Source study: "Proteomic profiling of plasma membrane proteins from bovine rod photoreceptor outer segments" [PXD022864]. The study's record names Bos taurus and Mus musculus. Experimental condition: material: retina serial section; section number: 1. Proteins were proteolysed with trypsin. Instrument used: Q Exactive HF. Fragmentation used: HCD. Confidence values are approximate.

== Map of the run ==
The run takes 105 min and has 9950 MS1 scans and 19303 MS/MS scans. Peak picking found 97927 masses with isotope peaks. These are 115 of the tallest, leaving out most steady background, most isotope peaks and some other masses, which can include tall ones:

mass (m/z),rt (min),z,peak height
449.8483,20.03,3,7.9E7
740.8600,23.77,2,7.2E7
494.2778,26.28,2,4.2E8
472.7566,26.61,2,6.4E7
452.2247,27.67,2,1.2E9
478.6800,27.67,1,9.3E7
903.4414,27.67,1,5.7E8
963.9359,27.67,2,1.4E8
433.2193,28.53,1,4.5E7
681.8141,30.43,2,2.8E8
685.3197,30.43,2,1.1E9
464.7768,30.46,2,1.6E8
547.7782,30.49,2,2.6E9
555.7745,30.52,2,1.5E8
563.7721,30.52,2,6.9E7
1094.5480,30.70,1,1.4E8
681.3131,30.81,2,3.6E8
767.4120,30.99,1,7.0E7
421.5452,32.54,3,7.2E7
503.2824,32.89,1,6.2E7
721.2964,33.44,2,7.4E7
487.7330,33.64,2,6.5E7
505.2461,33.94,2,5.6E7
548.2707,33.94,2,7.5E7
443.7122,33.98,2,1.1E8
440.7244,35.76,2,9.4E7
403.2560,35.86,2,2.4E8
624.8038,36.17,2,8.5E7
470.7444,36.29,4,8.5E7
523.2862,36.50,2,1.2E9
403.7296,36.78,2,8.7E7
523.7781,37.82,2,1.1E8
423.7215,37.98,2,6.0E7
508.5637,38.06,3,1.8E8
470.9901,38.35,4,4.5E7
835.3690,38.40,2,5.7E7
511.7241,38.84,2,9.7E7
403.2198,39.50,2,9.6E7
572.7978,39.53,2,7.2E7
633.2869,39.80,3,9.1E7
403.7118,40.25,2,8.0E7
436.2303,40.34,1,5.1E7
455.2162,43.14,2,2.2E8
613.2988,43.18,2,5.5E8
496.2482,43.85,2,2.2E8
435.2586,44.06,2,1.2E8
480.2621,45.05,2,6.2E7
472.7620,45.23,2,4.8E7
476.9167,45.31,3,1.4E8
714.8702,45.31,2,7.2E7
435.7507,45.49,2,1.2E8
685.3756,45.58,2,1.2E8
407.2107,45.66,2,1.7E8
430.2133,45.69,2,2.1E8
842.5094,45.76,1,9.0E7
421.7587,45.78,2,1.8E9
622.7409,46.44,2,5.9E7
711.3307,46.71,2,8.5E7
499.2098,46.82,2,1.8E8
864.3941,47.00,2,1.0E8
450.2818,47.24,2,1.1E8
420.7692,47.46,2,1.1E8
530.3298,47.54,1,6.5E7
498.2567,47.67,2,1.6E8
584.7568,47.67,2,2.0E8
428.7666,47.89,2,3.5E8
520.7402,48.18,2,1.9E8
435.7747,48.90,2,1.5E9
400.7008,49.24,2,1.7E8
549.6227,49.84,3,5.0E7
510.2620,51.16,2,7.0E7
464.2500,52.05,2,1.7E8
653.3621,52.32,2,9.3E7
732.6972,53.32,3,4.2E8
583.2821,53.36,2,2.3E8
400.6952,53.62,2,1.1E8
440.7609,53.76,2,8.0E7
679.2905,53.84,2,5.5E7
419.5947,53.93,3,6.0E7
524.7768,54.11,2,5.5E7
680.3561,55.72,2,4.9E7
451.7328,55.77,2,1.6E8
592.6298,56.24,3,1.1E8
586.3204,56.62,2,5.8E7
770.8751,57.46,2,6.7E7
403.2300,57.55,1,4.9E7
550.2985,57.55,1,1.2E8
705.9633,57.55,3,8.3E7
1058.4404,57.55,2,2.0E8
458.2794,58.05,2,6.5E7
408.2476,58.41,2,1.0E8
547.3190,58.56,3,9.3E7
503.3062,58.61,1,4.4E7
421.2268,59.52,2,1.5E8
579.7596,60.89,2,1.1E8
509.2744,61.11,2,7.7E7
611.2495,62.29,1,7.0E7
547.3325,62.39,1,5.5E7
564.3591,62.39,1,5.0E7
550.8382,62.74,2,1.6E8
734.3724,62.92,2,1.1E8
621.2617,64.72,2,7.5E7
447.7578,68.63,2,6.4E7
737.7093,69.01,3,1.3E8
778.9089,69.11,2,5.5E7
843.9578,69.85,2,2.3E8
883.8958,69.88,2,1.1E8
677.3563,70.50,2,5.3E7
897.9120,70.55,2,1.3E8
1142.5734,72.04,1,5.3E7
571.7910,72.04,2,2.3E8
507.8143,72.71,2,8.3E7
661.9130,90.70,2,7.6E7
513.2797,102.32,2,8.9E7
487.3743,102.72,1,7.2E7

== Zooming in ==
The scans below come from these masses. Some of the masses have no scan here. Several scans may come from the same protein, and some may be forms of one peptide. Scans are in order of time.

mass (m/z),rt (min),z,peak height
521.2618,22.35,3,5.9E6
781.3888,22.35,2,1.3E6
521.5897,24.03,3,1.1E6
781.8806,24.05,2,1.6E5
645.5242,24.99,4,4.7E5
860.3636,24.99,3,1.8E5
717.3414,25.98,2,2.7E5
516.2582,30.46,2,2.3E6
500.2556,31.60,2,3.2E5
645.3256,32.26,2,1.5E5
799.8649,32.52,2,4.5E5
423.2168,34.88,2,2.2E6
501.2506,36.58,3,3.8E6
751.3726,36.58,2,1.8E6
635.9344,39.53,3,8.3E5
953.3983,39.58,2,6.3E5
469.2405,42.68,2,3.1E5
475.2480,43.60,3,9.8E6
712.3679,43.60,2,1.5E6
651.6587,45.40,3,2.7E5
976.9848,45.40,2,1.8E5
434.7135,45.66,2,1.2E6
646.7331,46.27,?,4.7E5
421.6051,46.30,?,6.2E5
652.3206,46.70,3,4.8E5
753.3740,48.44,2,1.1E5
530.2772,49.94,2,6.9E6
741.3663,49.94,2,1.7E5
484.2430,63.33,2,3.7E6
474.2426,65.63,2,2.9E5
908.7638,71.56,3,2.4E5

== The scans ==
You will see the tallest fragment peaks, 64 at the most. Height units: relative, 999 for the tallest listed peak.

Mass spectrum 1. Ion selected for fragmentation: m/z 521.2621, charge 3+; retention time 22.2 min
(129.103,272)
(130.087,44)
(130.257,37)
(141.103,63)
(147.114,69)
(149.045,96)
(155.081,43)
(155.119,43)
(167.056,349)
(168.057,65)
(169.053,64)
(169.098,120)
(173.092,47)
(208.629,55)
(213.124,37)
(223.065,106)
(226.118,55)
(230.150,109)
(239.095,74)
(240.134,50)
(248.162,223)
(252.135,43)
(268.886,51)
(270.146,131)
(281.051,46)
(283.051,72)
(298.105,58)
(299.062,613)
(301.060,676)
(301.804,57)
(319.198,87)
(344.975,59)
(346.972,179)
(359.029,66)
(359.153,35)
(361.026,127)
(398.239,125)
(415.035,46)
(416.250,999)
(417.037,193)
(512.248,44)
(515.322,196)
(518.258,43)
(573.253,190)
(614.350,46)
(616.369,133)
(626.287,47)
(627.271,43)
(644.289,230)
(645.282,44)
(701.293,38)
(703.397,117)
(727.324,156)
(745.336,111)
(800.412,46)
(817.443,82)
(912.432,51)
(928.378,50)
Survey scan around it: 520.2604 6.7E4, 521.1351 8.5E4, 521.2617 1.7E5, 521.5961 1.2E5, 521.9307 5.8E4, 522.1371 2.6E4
ID: KEEGEATNSTVPATK
Est. probability: 0.99
Could also be: none
From: Cyclic nucleotide-gated channel beta-1 (Cngb1, E1AZ71)
Fragment matches: 129.103 y1-H2O | 130.087 y1-NH3 | 141.103 int PA-CO | 147.114 y1 | 155.081 int AT-H2O | 169.098 int PA | 173.092 int AT | 208.629 y4++ | 230.150 a2 | 240.134 b2-H2O | 248.162 y2 | 252.135 int PAT-H2O | 270.146 int PAT | 319.198 y3 | 398.239 y4-H2O | 416.250 y4 | 515.322 y5 | 573.253 b5 | 616.369 y6 | 626.287 b6-H2O | 627.271 b6-NH3 | 644.289 b6 | 703.397 y7 | 727.324 b7-H2O | 745.336 b7 | 800.412 y8-NH3 | 817.443 y8

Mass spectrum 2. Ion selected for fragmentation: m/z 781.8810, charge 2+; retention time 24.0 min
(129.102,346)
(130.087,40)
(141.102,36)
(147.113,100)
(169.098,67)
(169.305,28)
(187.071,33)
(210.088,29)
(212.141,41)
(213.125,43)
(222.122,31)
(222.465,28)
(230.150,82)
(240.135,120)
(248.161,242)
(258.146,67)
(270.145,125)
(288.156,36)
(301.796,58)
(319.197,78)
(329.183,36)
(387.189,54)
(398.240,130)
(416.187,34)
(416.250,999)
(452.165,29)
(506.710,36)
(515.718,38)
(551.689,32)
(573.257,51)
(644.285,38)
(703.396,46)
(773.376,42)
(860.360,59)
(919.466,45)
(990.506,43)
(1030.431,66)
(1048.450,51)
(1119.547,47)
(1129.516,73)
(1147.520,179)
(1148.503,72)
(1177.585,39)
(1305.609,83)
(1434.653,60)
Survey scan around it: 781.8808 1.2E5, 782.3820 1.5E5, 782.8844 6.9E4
Relative to scan 1, the neutral mass is about 0.98 Da heavier. Recurring here: scan 1's b5, b6, y1, y2, y3, y4 and y7.
ID: KEEGEATN(+0.98)STVPATK
Est. probability: 0.98
Could also be: none
From: Cyclic nucleotide-gated channel beta-1 (Cngb1, E1AZ71)
Fragment matches: 129.102 y1-H2O | 130.087 y1-NH3 | 141.102 int PA-CO | 147.113 y1 | 169.098 int PA | 187.071 int EG | 230.150 a2 | 240.135 b2-H2O | 248.161 y2 | 258.146 b2 | 270.145 int PAT | 288.156 int STV | 319.197 y3 | 387.189 b3 | 398.240 y4-H2O | 416.250 y4 | 515.718 b10-H2O++ | 573.257 b5 | 644.285 b6 | 703.396 y7 | 773.376 precursor-NH3++ | 860.360 b8 | 919.466 y9 | 990.506 y10 | 1030.431 b10-H2O | 1048.450 b10 | 1119.547 y11 | 1129.516 b11-H2O | 1147.520 b11 | 1305.609 y13 | 1434.653 y14

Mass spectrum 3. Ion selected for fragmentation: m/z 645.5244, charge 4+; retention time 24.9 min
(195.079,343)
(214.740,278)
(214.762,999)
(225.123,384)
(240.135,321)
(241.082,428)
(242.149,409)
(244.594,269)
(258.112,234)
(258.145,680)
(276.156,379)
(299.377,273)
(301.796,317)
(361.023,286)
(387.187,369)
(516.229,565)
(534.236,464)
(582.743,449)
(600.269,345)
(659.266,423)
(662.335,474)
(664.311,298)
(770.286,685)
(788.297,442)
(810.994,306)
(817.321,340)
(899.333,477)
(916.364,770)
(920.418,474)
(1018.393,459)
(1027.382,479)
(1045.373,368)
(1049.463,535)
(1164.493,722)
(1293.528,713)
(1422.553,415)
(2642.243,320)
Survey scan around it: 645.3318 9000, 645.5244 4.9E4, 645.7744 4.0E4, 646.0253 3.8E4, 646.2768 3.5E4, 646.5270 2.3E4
ID: IQEEREDEQEEDEEEKEEEK
Est. probability: 0.90
Could also be: none
From: Cyclic nucleotide-gated channel beta-1 (Cngb1, E1AZ71)
Fragment matches: 225.123 b2-NH3 | 242.149 b2 | 258.145 y2-H2O | 276.156 y2 | 387.187 y3-H2O | 516.229 y4-H2O | 534.236 y4 | 582.743 y9++ | 662.335 y5 | 920.418 y7 | 1049.463 y8 | 1164.493 y9 | 1293.528 y10 | 1422.553 y11

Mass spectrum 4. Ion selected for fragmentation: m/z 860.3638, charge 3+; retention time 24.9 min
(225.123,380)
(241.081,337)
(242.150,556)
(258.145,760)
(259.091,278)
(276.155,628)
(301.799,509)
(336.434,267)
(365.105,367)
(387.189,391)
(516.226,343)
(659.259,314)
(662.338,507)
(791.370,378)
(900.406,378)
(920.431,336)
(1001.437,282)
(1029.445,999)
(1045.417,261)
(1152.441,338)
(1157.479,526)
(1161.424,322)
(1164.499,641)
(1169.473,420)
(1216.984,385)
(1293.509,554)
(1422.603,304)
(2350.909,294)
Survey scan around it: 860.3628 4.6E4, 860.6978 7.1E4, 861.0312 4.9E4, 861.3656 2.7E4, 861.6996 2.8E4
The same neutral mass as scan 3, in a different charge state and at about the same time. Recurring here: scan 3's b2, y2, y5, y7, y9 and y10.
ID: IQEEREDEQEEDEEEKEEEK
Est. probability: 0.99
Could also be: none
From: Cyclic nucleotide-gated channel beta-1 (Cngb1, E1AZ71)
Fragment matches: 225.123 b2-NH3 | 241.081 int EE-H2O | 242.150 b2 | 258.145 y2-H2O | 259.091 int EE | 276.155 y2 | 387.189 y3-H2O | 516.226 y4-H2O | 662.338 y5 | 791.370 y6 | 900.406 b7 | 920.431 y7 | 1029.445 b8 | 1164.499 y9 | 1169.473 y18++ | 1216.984 b19++ | 1293.509 y10 | 1422.603 y11

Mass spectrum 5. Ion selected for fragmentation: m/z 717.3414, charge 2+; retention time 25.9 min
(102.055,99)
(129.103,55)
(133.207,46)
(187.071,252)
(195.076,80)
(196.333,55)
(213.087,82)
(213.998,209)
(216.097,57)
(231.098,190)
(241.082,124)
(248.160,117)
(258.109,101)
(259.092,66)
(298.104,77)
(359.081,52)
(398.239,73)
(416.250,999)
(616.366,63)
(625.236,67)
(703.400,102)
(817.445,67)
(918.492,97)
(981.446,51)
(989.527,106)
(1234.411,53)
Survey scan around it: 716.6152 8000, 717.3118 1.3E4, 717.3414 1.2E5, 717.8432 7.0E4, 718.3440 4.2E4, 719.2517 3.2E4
Compared with scan 1, the neutral mass is about 128.10 Da lighter. Recurring here: scan 1's y2, y4, y6, y7 and y8.
ID: EEGEATNSTVPATK
Est. probability: 0.99
Could also be: none
From: Cyclic nucleotide-gated channel beta-1 (Cngb1, E1AZ71)
Fragment matches: 102.055 a1 | 129.103 y1-H2O | 187.071 int EG | 216.097 int TN | 231.098 a2 | 241.082 b2-H2O | 248.160 y2 | 258.109 int GEA | 259.092 b2 | 298.104 b3-H2O | 398.239 y4-H2O | 416.250 y4 | 616.366 y6 | 703.400 y7 | 817.445 y8 | 918.492 y9 | 989.527 y10

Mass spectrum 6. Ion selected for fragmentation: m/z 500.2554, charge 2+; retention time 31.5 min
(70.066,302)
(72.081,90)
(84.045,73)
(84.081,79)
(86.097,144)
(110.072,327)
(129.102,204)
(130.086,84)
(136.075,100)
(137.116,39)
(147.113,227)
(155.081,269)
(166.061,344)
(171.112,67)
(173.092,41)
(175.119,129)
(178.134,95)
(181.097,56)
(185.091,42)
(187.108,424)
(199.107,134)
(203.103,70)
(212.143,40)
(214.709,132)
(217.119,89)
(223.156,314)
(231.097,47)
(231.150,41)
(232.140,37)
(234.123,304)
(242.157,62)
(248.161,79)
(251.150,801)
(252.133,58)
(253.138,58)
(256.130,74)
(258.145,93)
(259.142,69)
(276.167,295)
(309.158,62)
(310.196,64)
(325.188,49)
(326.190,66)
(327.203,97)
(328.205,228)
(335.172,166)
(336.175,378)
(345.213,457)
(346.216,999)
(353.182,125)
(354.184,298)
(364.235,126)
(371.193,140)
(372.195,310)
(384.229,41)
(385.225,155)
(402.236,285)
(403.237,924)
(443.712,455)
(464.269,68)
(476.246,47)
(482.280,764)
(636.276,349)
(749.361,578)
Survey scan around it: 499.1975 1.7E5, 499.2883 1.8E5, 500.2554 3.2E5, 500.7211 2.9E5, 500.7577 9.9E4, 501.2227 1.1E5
ID: LHLC(+57.02)AETR
Est. probability: 0.99
Could also be: none
From: Pleckstrin homology domain-containing family B member 1 (Plekhb1, Q9QYE9)
Fragment matches: 84.045 immonium E-H2O | 86.097 immonium L/I | 110.072 immonium H | 175.119 y1 | 223.156 a2 | 251.150 b2 | 259.142 y2-NH3 | 276.167 y2 | 364.235 b3 | 443.712 y7++ | 476.246 y4 | 636.276 y5 | 749.361 y6

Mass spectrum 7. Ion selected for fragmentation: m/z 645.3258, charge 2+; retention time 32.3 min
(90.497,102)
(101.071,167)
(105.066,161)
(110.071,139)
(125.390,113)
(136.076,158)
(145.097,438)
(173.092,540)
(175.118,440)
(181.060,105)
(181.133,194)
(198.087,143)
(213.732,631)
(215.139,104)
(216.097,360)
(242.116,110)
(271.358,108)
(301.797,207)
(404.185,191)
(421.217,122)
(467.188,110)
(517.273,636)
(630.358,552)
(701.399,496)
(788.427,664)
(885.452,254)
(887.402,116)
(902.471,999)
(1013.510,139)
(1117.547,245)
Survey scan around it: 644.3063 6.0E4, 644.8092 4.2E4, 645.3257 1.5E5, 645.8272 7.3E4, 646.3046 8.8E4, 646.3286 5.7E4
ID: TASQNSAIINDR
Est. probability: 0.99
Could also be: none
From: Cyclic nucleotide-gated channel beta-1 (Cngb1, E1AZ71)
Fragment matches: 101.071 immonium Q | 145.097 a2 | 173.092 b2 | 175.118 y1 | 198.087 int SQ-H2O | 216.097 int SQ | 242.116 b3-H2O | 404.185 y3 | 517.273 y4 | 630.358 y5 | 701.399 y6 | 788.427 y7 | 885.452 y8-NH3 | 902.471 y8 | 1013.510 y9-NH3

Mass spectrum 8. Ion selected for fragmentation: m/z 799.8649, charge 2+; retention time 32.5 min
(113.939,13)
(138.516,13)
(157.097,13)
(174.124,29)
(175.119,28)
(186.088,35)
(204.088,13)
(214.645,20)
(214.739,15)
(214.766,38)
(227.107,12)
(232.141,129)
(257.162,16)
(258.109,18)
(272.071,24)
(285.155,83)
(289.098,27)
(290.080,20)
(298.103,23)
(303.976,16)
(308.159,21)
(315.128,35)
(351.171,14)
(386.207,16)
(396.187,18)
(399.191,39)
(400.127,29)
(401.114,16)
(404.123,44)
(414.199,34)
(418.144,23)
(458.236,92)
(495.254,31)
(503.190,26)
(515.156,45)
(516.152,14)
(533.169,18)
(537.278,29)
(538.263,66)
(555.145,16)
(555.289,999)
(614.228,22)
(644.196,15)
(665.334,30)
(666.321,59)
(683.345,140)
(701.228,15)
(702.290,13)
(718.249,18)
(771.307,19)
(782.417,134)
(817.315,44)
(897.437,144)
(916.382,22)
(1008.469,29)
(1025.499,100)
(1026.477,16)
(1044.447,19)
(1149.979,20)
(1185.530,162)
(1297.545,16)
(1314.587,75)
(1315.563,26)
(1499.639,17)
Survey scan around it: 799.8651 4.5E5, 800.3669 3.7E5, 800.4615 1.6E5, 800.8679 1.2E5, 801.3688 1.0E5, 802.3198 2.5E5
ID: VGQEC(+57.02)QDVQPPEGR
Est. probability: 0.99
Could also be: none
From: Pleckstrin homology domain-containing family B member 1 (Plekhb1, Q9QYE9)
Fragment matches: 157.097 b2 | 175.119 y1 | 186.088 int GQ | 232.141 y2 | 257.162 a3 | 258.109 int QE | 272.071 int EC(+57.02)-H2O | 285.155 b3 | 289.098 int C(+57.02)Q | 290.080 int EC(+57.02) | 315.128 int GQE | 386.207 a4 | 396.187 b4-H2O | 404.123 int C(+57.02)QD | 414.199 b4 | 458.236 y4 | 503.190 int C(+57.02)QDV | 533.169 int EC(+57.02)QD | 537.278 y5-H2O | 538.263 y5-NH3 | 555.289 y5 | 665.334 y6-H2O | 666.321 y6-NH3 | 683.345 y6 | 702.290 b6 | 782.417 y7 | 817.315 b7 | 897.437 y8 | 916.382 b8 | 1008.469 y9-NH3 | 1025.499 y9 | 1044.447 b9 | 1185.530 y10 | 1297.545 y11-NH3 | 1314.587 y11 | 1499.639 y13

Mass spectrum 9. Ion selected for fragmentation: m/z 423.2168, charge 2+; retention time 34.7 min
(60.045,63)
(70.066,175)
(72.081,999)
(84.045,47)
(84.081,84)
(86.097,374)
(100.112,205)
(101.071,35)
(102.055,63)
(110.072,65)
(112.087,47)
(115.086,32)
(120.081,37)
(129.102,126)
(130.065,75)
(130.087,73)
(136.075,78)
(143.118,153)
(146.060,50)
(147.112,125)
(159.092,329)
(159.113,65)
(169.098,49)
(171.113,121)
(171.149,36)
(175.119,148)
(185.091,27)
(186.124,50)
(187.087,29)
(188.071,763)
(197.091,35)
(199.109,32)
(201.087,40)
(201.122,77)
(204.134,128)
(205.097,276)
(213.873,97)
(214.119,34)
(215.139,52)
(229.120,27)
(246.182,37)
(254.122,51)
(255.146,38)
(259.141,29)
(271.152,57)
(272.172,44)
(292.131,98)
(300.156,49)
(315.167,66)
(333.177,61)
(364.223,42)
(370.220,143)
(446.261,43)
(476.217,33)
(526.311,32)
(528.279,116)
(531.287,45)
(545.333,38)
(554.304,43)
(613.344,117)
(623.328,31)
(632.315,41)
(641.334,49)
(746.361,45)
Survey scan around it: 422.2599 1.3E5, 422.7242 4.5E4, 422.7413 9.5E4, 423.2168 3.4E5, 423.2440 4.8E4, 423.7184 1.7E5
ID: VNRPSSW
Est. probability: 0.95
Could also be: none
From: Cyclic nucleotide-gated channel beta-1 (Cngb1, E1AZ71)
Fragment matches: 60.045 immonium S | 70.066 immonium P | 72.081 immonium V | 112.087 immonium R-NH3 | 159.092 immonium W | 186.124 a2 | 187.087 y1-H2O | 197.091 b2-NH3 | 205.097 y1 | 214.119 b2 | 292.131 y2 | 370.220 b3 | 476.217 y4 | 526.311 a5 | 554.304 b5 | 613.344 a6 | 623.328 b6-H2O | 632.315 y5 | 641.334 b6 | 746.361 y6

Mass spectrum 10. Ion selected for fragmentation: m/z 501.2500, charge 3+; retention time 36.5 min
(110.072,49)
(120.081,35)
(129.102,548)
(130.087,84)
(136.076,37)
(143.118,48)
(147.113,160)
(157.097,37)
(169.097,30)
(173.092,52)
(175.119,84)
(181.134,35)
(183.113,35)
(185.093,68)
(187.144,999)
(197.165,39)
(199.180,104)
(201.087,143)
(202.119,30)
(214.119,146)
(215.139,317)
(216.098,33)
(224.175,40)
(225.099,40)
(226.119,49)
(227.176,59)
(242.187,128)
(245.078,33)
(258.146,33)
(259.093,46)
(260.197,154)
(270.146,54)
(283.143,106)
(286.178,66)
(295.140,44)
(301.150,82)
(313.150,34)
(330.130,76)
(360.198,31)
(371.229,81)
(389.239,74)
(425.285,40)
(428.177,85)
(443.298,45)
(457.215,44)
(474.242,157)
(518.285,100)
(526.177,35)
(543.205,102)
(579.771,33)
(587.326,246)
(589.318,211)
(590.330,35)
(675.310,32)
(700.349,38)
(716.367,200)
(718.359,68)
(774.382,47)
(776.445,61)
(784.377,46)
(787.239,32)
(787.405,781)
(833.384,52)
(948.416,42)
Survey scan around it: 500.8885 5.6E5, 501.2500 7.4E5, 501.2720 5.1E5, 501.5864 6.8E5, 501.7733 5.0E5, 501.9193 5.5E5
ID: KLPSQDDEAEELK
Est. probability: 0.99
Could also be: none
From: Cyclic nucleotide-gated channel beta-1 (Cngb1, E1AZ71)
Fragment matches: 129.102 y1-H2O | 130.087 y1-NH3 | 147.113 y1 | 224.175 b2-H2O | 242.187 b2 | 260.197 y2 | 371.229 y3-H2O | 389.239 y3 | 457.215 b8++ | 518.285 y4 | 589.318 y5 | 700.349 y6-H2O | 718.359 y6 | 784.377 b7 | 833.384 y7 | 948.416 y8

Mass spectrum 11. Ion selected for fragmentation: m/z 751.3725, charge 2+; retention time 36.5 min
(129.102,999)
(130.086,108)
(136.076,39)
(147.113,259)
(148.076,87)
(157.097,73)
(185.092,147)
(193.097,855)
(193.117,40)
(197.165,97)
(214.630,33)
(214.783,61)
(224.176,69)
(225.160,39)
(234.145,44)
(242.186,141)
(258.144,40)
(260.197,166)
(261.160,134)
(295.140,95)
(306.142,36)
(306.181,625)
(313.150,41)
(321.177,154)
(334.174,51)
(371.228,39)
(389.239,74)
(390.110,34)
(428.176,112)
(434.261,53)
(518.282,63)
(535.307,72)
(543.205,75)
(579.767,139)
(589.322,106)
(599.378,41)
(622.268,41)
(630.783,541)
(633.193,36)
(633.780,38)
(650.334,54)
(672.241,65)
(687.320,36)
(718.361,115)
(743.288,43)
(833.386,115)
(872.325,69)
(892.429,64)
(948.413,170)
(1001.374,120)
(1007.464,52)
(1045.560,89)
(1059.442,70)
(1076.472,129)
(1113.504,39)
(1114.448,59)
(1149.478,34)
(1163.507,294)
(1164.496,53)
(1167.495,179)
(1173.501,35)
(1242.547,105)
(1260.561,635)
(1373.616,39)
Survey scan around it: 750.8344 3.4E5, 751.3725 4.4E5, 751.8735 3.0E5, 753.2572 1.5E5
The same neutral mass as scan 10, in a different charge state and at about the same time. Shared peaks include that scan's y1, y2, y3, y4, y5, y6, y7 and y8.
ID: KLPSQDDEAEELK
Est. probability: 0.99
Could also be: none
From: Cyclic nucleotide-gated channel beta-1 (Cngb1, E1AZ71)
Fragment matches: 129.102 y1-H2O | 130.086 y1-NH3 | 147.113 y1 | 224.176 b2-H2O | 225.160 b2-NH3 | 242.186 b2 | 260.197 y2 | 295.140 int PSQ-H2O | 313.150 int PSQ | 371.228 y3-H2O | 389.239 y3 | 428.176 int PSQD | 518.282 y4 | 543.205 int PSQDD | 589.322 y5 | 622.268 y11-NH3++ | 630.783 y11++ | 687.320 y12++ | 718.361 y6 | 833.386 y7 | 948.413 y8 | 1059.442 y9-NH3 | 1076.472 y9 | 1113.504 b10 | 1163.507 y10 | 1242.547 b11 | 1260.561 y11

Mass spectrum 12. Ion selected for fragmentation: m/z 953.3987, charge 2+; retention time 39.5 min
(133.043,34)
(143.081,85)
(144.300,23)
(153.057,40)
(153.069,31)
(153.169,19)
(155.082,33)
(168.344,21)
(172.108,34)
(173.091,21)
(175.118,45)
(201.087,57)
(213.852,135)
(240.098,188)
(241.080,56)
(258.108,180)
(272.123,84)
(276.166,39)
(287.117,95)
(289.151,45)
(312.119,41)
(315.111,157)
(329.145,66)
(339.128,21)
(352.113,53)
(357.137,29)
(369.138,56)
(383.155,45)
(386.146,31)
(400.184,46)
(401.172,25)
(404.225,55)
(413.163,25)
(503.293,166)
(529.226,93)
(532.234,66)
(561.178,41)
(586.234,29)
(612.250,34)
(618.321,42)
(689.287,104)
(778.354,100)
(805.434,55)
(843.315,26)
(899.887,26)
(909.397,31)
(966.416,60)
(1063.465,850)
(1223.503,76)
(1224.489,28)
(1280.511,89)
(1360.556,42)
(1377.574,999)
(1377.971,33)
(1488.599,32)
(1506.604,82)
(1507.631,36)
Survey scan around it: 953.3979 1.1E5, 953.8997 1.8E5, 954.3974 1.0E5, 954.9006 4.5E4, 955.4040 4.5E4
ID: AAEQEPGC(+57.02)PGMC(+57.02)DVQTR
Est. probability: 0.99
Could also be: none
From: a variant or close relative of Cyclic nucleotide-gated channel beta-1 (Cngb1, E1AZ71)
Fragment matches: 133.043 immonium C(cam) | 143.081 b2 | 155.082 int PG | 173.091 int AE-CO | 175.118 y1 | 201.087 int AE | 240.098 int EQ-H2O | 258.108 int EQ | 272.123 b3 | 276.166 y2 | 315.111 int PGC(+57.02) | 329.145 int AEQ | 383.155 b4-NH3 | 400.184 b4 | 404.225 y3 | 503.293 y4 | 529.226 b5 | 532.234 y9++ | 561.178 int PGMC(+57.02)D | 612.250 y10++ | 618.321 y5 | 689.287 y12++ | 778.354 y6 | 909.397 y7 | 966.416 y8 | 1063.465 y9 | 1223.503 y10 | 1280.511 y11 | 1360.556 y12-NH3 | 1377.574 y12 | 1488.599 y13-H2O | 1506.604 y13

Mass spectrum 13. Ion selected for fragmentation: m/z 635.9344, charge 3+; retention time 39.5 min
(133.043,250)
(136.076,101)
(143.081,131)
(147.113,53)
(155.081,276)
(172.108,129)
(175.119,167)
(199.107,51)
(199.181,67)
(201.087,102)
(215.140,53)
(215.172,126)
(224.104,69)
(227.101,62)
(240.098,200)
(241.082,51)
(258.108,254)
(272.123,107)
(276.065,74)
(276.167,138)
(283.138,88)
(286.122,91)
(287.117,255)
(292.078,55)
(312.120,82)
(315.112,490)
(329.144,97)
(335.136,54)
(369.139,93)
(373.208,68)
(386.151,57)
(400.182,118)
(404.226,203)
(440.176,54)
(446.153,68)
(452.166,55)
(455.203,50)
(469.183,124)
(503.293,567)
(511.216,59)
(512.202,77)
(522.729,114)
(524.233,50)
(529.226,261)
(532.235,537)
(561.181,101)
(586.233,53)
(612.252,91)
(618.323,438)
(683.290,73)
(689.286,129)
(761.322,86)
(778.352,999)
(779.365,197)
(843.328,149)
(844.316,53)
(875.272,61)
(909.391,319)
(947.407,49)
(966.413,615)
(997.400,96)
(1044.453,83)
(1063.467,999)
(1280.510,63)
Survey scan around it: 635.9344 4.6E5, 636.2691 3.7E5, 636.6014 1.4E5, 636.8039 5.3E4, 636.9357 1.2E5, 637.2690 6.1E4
The same neutral mass as scan 12, at another charge and at about the same time. The peaks in common include that scan's y6, y7, y8, y9, y9++, y10++, y11 and y12++.
ID: AAEQEPGC(+57.02)PGMC(+57.02)DVQTR
Est. probability: 0.99
Could also be: none
From: a variant or close relative of Cyclic nucleotide-gated channel beta-1 (Cngb1, E1AZ71)
Fragment matches: 133.043 immonium C(cam) | 143.081 b2 | 155.081 int PG | 175.119 y1 | 199.107 int EP-CO | 201.087 int AE | 227.101 int EP | 240.098 int EQ-H2O | 258.108 int EQ | 272.123 b3 | 276.065 int C(+57.02)D | 276.167 y2 | 286.122 int PGM | 292.078 int MC(+57.02) | 315.112 int PGC(+57.02) | 329.144 int AEQ | 400.182 b4 | 404.226 y3 | 446.153 int C(+57.02)PGM | 455.203 y7++ | 469.183 int PGC(+57.02)PG | 503.293 y4 | 511.216 b5-H2O | 512.202 b5-NH3 | 529.226 b5 | 532.235 y9++ | 561.181 int PGMC(+57.02)D | 612.252 y10++ | 618.323 y5 | 683.290 b7 | 689.286 y12++ | 761.322 y6-NH3 | 778.352 y6 | 843.328 b8 | 909.391 y7 | 966.413 y8 | 997.400 b10 | 1063.467 y9 | 1280.510 y11

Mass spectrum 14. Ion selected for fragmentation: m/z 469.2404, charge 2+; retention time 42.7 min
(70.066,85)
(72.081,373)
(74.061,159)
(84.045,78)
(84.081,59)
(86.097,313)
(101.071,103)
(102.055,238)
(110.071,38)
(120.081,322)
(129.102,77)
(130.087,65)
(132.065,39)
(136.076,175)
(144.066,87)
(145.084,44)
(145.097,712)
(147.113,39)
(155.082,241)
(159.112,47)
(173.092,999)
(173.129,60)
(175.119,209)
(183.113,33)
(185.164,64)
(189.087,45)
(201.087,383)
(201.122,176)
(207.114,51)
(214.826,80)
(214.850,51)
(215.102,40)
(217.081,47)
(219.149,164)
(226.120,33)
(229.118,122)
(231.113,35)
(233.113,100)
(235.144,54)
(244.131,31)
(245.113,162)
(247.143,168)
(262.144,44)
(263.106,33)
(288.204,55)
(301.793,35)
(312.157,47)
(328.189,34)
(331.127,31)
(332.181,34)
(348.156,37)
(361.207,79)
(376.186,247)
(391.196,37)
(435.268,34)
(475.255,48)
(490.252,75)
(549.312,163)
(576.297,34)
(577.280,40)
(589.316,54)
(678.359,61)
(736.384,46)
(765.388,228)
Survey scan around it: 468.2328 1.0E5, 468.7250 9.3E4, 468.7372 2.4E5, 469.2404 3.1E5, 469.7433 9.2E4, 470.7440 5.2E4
ID: TASENFLR
Est. probability: 0.99
Could also be: none
From: Neuronal membrane glycoprotein M6-a (Gpm6a, P35802)
Fragment matches: 74.061 a1 | 84.045 immonium E-H2O | 86.097 immonium L/I | 102.055 immonium E | 120.081 immonium F | 145.097 a2 | 155.082 b2-H2O | 173.092 b2 | 175.119 y1 | 189.087 int SE-CO | 217.081 int SE | 288.204 y2 | 331.127 int SEN | 435.268 y3 | 549.312 y4 | 678.359 y5 | 765.388 y6

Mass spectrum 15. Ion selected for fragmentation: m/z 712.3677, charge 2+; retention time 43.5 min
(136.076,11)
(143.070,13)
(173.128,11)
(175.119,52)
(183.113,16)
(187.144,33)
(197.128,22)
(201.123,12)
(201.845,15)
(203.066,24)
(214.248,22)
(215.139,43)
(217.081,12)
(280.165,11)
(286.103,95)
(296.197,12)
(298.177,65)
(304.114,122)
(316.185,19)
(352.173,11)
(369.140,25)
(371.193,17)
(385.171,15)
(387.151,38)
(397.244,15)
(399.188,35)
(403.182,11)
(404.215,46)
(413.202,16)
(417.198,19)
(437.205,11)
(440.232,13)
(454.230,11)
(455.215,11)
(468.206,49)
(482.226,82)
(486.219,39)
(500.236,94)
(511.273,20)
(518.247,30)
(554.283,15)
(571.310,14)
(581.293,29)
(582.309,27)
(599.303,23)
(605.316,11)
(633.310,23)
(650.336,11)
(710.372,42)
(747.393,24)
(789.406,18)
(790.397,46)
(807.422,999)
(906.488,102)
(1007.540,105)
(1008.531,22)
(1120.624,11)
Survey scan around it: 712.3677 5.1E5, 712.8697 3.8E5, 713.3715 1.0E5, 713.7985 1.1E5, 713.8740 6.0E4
ID: SDTLTVPGAAAAGHR
Est. probability: 0.99
Could also be: none
From: Cyclic nucleotide-gated channel beta-1 (Cngb1, E1AZ71)
Fragment matches: 173.128 int TV-CO | 175.119 y1 | 183.113 int TV-H2O | 187.144 int TL-CO | 197.128 int VP | 201.123 int TV | 203.066 b2 | 215.139 int TL | 217.081 int DT | 280.165 int TVP-H2O | 286.103 b3-H2O | 298.177 int TVP | 304.114 b3 | 316.185 int TLT | 352.173 y3-NH3 | 399.188 b4-H2O | 404.215 y9++ | 417.198 b4 | 440.232 y4 | 500.236 b5-H2O | 511.273 y5 | 518.247 b5 | 582.309 y6 | 599.303 b6-H2O | 710.372 y8 | 790.397 y9-NH3 | 807.422 y9 | 906.488 y10 | 1007.540 y11 | 1120.624 y12

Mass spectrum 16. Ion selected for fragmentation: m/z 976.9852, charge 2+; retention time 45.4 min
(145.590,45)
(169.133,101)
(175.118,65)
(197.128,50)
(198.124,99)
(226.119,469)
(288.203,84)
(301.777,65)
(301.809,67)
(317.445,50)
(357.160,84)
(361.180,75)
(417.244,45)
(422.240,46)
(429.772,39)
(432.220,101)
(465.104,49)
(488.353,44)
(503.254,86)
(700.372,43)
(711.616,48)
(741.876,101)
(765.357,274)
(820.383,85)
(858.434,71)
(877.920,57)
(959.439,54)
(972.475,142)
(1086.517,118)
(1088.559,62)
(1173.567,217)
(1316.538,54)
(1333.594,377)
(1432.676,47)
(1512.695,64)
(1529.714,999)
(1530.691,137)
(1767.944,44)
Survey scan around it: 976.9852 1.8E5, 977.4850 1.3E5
ID: VVPQPVC(+57.02)SNGGQNLAAGER
Est. probability: 0.99
Could also be: none
From: Cyclic nucleotide-gated channel beta-1 (Cngb1, E1AZ71)
Fragment matches: 169.133 int VP-CO | 175.118 y1 | 197.128 int VP | 198.124 int PQ-CO | 226.119 int PQ | 357.160 int PVC(+57.02) | 361.180 y3 | 422.240 int VPQP | 432.220 y4 | 503.254 y5 | 765.357 y15++ | 820.383 y16-H2O++ | 858.434 y8 | 877.920 y17++ | 972.475 y10 | 1086.517 y11 | 1173.567 y12 | 1333.594 y13 | 1432.676 y14 | 1512.695 y15-NH3 | 1529.714 y15

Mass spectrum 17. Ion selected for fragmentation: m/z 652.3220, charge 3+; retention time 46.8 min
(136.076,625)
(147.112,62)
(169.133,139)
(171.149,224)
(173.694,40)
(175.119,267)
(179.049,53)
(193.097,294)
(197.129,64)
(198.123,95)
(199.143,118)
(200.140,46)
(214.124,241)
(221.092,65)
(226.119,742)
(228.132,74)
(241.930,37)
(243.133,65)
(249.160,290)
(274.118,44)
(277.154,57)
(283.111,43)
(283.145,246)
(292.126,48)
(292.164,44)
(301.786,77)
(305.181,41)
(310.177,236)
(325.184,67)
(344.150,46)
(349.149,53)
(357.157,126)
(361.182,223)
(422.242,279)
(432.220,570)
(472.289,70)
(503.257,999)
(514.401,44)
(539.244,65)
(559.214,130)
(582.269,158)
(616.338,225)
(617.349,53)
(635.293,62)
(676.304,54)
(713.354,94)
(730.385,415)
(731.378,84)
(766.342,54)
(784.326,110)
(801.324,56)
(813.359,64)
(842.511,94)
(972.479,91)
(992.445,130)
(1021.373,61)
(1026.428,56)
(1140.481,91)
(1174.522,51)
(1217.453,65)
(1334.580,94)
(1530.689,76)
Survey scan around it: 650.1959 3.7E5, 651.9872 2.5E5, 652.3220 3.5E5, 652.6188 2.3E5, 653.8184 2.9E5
ID: VVPQPVC(+57.02)SN(+0.98)GGQNLAAGER picked at isotope +1
Est. probability: 0.90
Could also be: none
From: Cyclic nucleotide-gated channel beta-1 (Cngb1, E1AZ71)
Fragment matches: 171.149 a2 | 175.119 y1 | 199.143 b2 | 325.184 int VPQ | 344.150 y3-NH3 | 357.157 int PVC(+57.02) | 361.182 y3 | 422.242 int VPQP | 432.220 y4 | 503.257 y5 | 559.214 int PVC(+57.02)SN(+0.98) | 582.269 int PQPVC(+57.02) | 616.338 y6 | 713.354 y7-NH3 | 730.385 y7 | 972.479 y10 | 1174.522 y12 | 1334.580 y13 | 1530.689 y15

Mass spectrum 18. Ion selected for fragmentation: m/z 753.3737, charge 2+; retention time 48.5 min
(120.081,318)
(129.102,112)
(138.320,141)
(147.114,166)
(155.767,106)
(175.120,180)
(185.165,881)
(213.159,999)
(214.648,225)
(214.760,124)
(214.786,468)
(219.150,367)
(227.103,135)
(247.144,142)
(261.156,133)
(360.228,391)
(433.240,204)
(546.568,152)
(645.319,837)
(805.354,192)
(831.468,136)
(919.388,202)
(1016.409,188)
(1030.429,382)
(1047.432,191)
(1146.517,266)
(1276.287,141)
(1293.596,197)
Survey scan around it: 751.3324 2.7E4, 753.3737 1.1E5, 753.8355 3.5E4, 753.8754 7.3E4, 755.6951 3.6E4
ID: VIFVQNC(+57.02)PDTANK
Est. probability: 0.99
Could also be: none
From: E3 ubiquitin-protein ligase MARCHF1 (Marchf1, Q6NZQ8)
Fragment matches: 120.081 immonium F | 129.102 y1-H2O | 147.114 y1 | 185.165 a2 | 213.159 b2 | 219.150 int FV-CO | 247.144 int FV | 261.156 y2 | 360.228 b3 | 433.240 y4 | 645.319 y6 | 805.354 y7 | 919.388 y8 | 1030.429 y9-NH3 | 1146.517 y10 | 1293.596 y11

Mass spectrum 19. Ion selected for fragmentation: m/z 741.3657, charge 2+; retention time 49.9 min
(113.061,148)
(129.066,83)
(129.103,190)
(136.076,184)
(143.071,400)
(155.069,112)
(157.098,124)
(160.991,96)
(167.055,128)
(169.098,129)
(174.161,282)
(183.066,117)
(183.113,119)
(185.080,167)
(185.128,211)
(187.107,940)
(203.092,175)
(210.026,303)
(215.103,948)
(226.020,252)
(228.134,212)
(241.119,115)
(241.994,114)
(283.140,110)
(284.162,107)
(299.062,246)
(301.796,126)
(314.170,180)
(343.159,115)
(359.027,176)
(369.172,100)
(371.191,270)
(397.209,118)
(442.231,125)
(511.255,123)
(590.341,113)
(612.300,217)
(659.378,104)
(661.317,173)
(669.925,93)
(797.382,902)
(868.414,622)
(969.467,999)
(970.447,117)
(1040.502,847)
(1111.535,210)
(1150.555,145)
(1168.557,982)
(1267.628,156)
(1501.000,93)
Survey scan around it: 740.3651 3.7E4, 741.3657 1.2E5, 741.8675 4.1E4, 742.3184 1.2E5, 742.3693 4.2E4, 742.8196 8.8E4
ID: DVVGAATAGQTYYR(+10.01)
Est. probability: 0.99
Could also be: none
From: Cyclic nucleotide-gated channel beta-1 (Cngb1, E1AZ71)
Fragment matches: 129.066 int GA | 129.103 int VG-CO | 136.076 immonium Y | 157.098 int VG | 185.128 y1 | 187.107 a2 | 215.103 b2 | 228.134 int VGA | 314.170 b3 | 371.191 b4 | 442.231 b5 | 511.255 y3 | 612.300 y4 | 797.382 y6 | 868.414 y7 | 969.467 y8 | 1040.502 y9 | 1111.535 y10 | 1150.555 y11-H2O | 1168.557 y11 | 1267.628 y12

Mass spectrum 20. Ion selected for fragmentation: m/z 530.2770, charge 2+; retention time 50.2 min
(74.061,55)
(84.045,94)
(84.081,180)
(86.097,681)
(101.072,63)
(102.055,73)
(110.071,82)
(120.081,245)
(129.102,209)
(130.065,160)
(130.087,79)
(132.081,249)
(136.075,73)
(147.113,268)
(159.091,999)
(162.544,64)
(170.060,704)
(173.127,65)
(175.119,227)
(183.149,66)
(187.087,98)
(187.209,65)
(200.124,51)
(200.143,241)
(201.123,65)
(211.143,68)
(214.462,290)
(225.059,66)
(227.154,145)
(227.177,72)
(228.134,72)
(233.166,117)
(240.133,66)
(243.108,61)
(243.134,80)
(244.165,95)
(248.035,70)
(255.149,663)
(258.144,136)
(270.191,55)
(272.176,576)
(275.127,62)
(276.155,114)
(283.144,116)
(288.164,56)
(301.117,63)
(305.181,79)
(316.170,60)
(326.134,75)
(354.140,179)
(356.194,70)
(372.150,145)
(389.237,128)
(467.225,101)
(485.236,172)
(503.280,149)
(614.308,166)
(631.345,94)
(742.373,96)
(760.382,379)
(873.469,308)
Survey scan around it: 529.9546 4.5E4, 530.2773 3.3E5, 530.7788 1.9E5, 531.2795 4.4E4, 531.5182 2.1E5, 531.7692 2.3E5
ID: WLEQNLEK
Est. probability: 0.99
Could also be: none
From: Cyclic nucleotide-gated channel beta-1 (Cngb1, E1AZ71)
Fragment matches: 84.045 immonium E-H2O | 84.081 immonium K-NH3 | 86.097 immonium L/I | 101.072 immonium Q | 102.055 immonium E | 129.102 y1-H2O | 130.087 y1-NH3 | 147.113 y1 | 159.091 immonium W | 228.134 int NL | 243.108 int QN | 243.134 int LE | 258.144 y2-H2O | 272.176 a2 | 276.155 y2 | 316.170 y5++ | 354.140 int EQN-H2O | 356.194 int QNL | 372.150 int EQN | 389.237 y3 | 485.236 int LEQN | 503.280 y4 | 614.308 y5-NH3 | 631.345 y5 | 742.373 y6-H2O | 760.382 y6 | 873.469 y7

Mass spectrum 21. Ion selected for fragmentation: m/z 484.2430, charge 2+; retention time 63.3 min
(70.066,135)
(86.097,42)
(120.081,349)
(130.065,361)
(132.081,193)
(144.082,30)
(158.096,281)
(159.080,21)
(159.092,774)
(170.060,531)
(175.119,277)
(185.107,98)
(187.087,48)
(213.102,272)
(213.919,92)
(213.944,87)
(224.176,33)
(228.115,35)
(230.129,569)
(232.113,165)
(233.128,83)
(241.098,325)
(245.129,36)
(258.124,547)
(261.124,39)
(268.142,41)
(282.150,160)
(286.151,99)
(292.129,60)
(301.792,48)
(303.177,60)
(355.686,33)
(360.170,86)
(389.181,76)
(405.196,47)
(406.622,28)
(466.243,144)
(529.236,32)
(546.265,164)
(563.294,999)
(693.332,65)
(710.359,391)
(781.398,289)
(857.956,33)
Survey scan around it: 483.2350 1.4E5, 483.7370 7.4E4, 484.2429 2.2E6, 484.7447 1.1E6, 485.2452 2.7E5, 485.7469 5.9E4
ID: WAFPYQR
Est. probability: 0.99
Could also be: none
From: Cyclic nucleotide-gated channel beta-1 (Cngb1, E1AZ71)
Fragment matches: 70.066 immonium P | 120.081 immonium F | 159.092 immonium W | 175.119 y1 | 230.129 a2 | 233.128 int PY-CO | 245.129 int FP | 258.124 b2 | 261.124 int PY | 282.150 y4++ | 286.151 y2-NH3 | 292.129 int YQ | 303.177 y2 | 355.686 y5++ | 389.181 int PYQ | 405.196 b3 | 466.243 y3 | 546.265 y4-NH3 | 563.294 y4 | 693.332 y5-NH3 | 710.359 y5 | 781.398 y6

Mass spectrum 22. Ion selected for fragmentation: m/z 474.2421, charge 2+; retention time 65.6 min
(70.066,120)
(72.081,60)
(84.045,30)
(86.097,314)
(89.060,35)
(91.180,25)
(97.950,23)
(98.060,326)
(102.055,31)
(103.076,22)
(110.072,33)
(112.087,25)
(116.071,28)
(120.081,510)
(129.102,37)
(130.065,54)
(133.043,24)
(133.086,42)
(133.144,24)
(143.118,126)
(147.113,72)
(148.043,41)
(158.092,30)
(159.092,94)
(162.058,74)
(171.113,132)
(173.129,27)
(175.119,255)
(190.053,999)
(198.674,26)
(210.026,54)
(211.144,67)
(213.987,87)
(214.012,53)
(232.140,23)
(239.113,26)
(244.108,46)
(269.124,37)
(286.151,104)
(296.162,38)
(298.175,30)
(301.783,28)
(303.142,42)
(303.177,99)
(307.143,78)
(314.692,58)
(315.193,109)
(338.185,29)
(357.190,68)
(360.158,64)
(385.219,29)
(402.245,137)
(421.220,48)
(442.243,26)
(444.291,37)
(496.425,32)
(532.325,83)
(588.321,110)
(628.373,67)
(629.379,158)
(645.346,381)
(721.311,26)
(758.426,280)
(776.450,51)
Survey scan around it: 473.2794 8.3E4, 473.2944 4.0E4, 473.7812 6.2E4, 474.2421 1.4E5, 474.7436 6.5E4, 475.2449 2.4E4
ID: (+42.01)-M(+15.99)LGWVQR
Est. probability: 0.99
Could also be: none
From: Cyclic nucleotide-gated channel beta-1 (Cngb1, E1AZ71)
Fragment matches: 72.081 immonium V | 84.045 immonium Q-NH3 | 86.097 immonium L/I | 112.087 immonium R-NH3 | 143.118 int LG-CO | 158.092 y1-NH3 | 159.092 immonium W | 162.058 a1 | 171.113 int LG | 175.119 y1 | 190.053 b1 | 244.108 int GW | 286.151 y2-NH3 | 296.162 b3-CH4SO | 303.177 y2 | 357.190 int LGW | 360.158 b3 | 385.219 y3-NH3 | 402.245 y3 | 442.243 precursor-CH4SO++ | 588.321 y4 | 645.346 y5 | 758.426 y6

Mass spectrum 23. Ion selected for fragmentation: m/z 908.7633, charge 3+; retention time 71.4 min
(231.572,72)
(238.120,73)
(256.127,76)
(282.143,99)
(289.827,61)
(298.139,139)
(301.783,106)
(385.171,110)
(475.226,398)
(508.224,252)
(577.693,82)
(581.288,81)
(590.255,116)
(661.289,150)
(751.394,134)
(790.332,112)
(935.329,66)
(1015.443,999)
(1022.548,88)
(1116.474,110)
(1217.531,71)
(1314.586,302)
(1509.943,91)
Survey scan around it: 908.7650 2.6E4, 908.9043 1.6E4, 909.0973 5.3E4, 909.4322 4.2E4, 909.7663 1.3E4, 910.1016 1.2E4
ID: ALSPAESPVVAWSDPTTPQEADGQDR
Est. probability: 0.90
Could also be: none
From: Cyclic nucleotide-gated channel beta-1 (Cngb1, E1AZ71)
Fragment matches: 238.120 y4++ | 256.127 int SPA | 298.139 int PAE | 385.171 int SPAE | 475.226 y4 | 508.224 y9++ | 581.288 int PAESPV | 590.255 y5 | 661.289 y6 | 790.332 y7 | 1015.443 y9 | 1022.548 b11 | 1116.474 y10 | 1217.531 y11 | 1314.586 y12

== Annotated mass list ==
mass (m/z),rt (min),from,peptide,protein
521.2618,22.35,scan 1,KEEGEATNSTVPATK,Cngb1
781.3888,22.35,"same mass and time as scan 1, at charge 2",KEEGEATNSTVPATK,Cngb1
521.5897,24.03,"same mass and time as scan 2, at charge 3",KEEGEATN(+0.98)STVPATK,Cngb1
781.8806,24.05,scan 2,KEEGEATN(+0.98)STVPATK,Cngb1
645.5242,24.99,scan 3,IQEEREDEQEEDEEEKEEEK,Cngb1
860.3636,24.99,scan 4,IQEEREDEQEEDEEEKEEEK,Cngb1
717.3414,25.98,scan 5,EEGEATNSTVPATK,Cngb1
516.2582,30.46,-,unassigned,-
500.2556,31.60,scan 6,LHLC(+57.02)AETR,Plekhb1
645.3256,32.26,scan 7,TASQNSAIINDR,Cngb1
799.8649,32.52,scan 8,VGQEC(+57.02)QDVQPPEGR,Plekhb1
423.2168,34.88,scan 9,VNRPSSW,Cngb1
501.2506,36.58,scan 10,KLPSQDDEAEELK,Cngb1
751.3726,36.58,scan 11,KLPSQDDEAEELK,Cngb1
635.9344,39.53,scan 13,AAEQEPGC(+57.02)PGMC(+57.02)DVQTR,a variant or close relative of Cngb1
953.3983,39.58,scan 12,AAEQEPGC(+57.02)PGMC(+57.02)DVQTR,a variant or close relative of Cngb1
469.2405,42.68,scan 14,TASENFLR,Gpm6a
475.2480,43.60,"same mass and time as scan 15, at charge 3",SDTLTVPGAAAAGHR,Cngb1
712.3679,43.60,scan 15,SDTLTVPGAAAAGHR,Cngb1
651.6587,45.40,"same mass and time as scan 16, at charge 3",VVPQPVC(+57.02)SNGGQNLAAGER,Cngb1
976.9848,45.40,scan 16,VVPQPVC(+57.02)SNGGQNLAAGER,Cngb1
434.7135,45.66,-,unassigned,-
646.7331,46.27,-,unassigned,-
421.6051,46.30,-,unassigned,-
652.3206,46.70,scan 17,VVPQPVC(+57.02)SN(+0.98)GGQNLAAGER picked at isotope +1,Cngb1
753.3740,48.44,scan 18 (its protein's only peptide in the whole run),VIFVQNC(+57.02)PDTANK,Marchf1 (rests on one peptide)
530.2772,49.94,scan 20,WLEQNLEK,Cngb1
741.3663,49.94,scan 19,DVVGAATAGQTYYR(+10.01),Cngb1
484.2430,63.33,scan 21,WAFPYQR,Cngb1
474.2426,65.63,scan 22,(+42.01)-M(+15.99)LGWVQR,Cngb1
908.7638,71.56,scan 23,ALSPAESPVVAWSDPTTPQEADGQDR,Cngb1

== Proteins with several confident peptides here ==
- Scans 1, 2, 3, 4, 5, 7, 9, 10, 11, 12, 13, 15, 16, 17, 19, 20, 21, 22 and 23: 14 peptides of Cyclic nucleotide-gated channel beta-1 (Cngb1, E1AZ71) or of its close relatives.
- Scans 6 and 8: 2 peptides of Pleckstrin homology domain-containing family B member 1 (Plekhb1, Q9QYE9). These scans cover residues 77-90 and 106-113 of its 243 residues.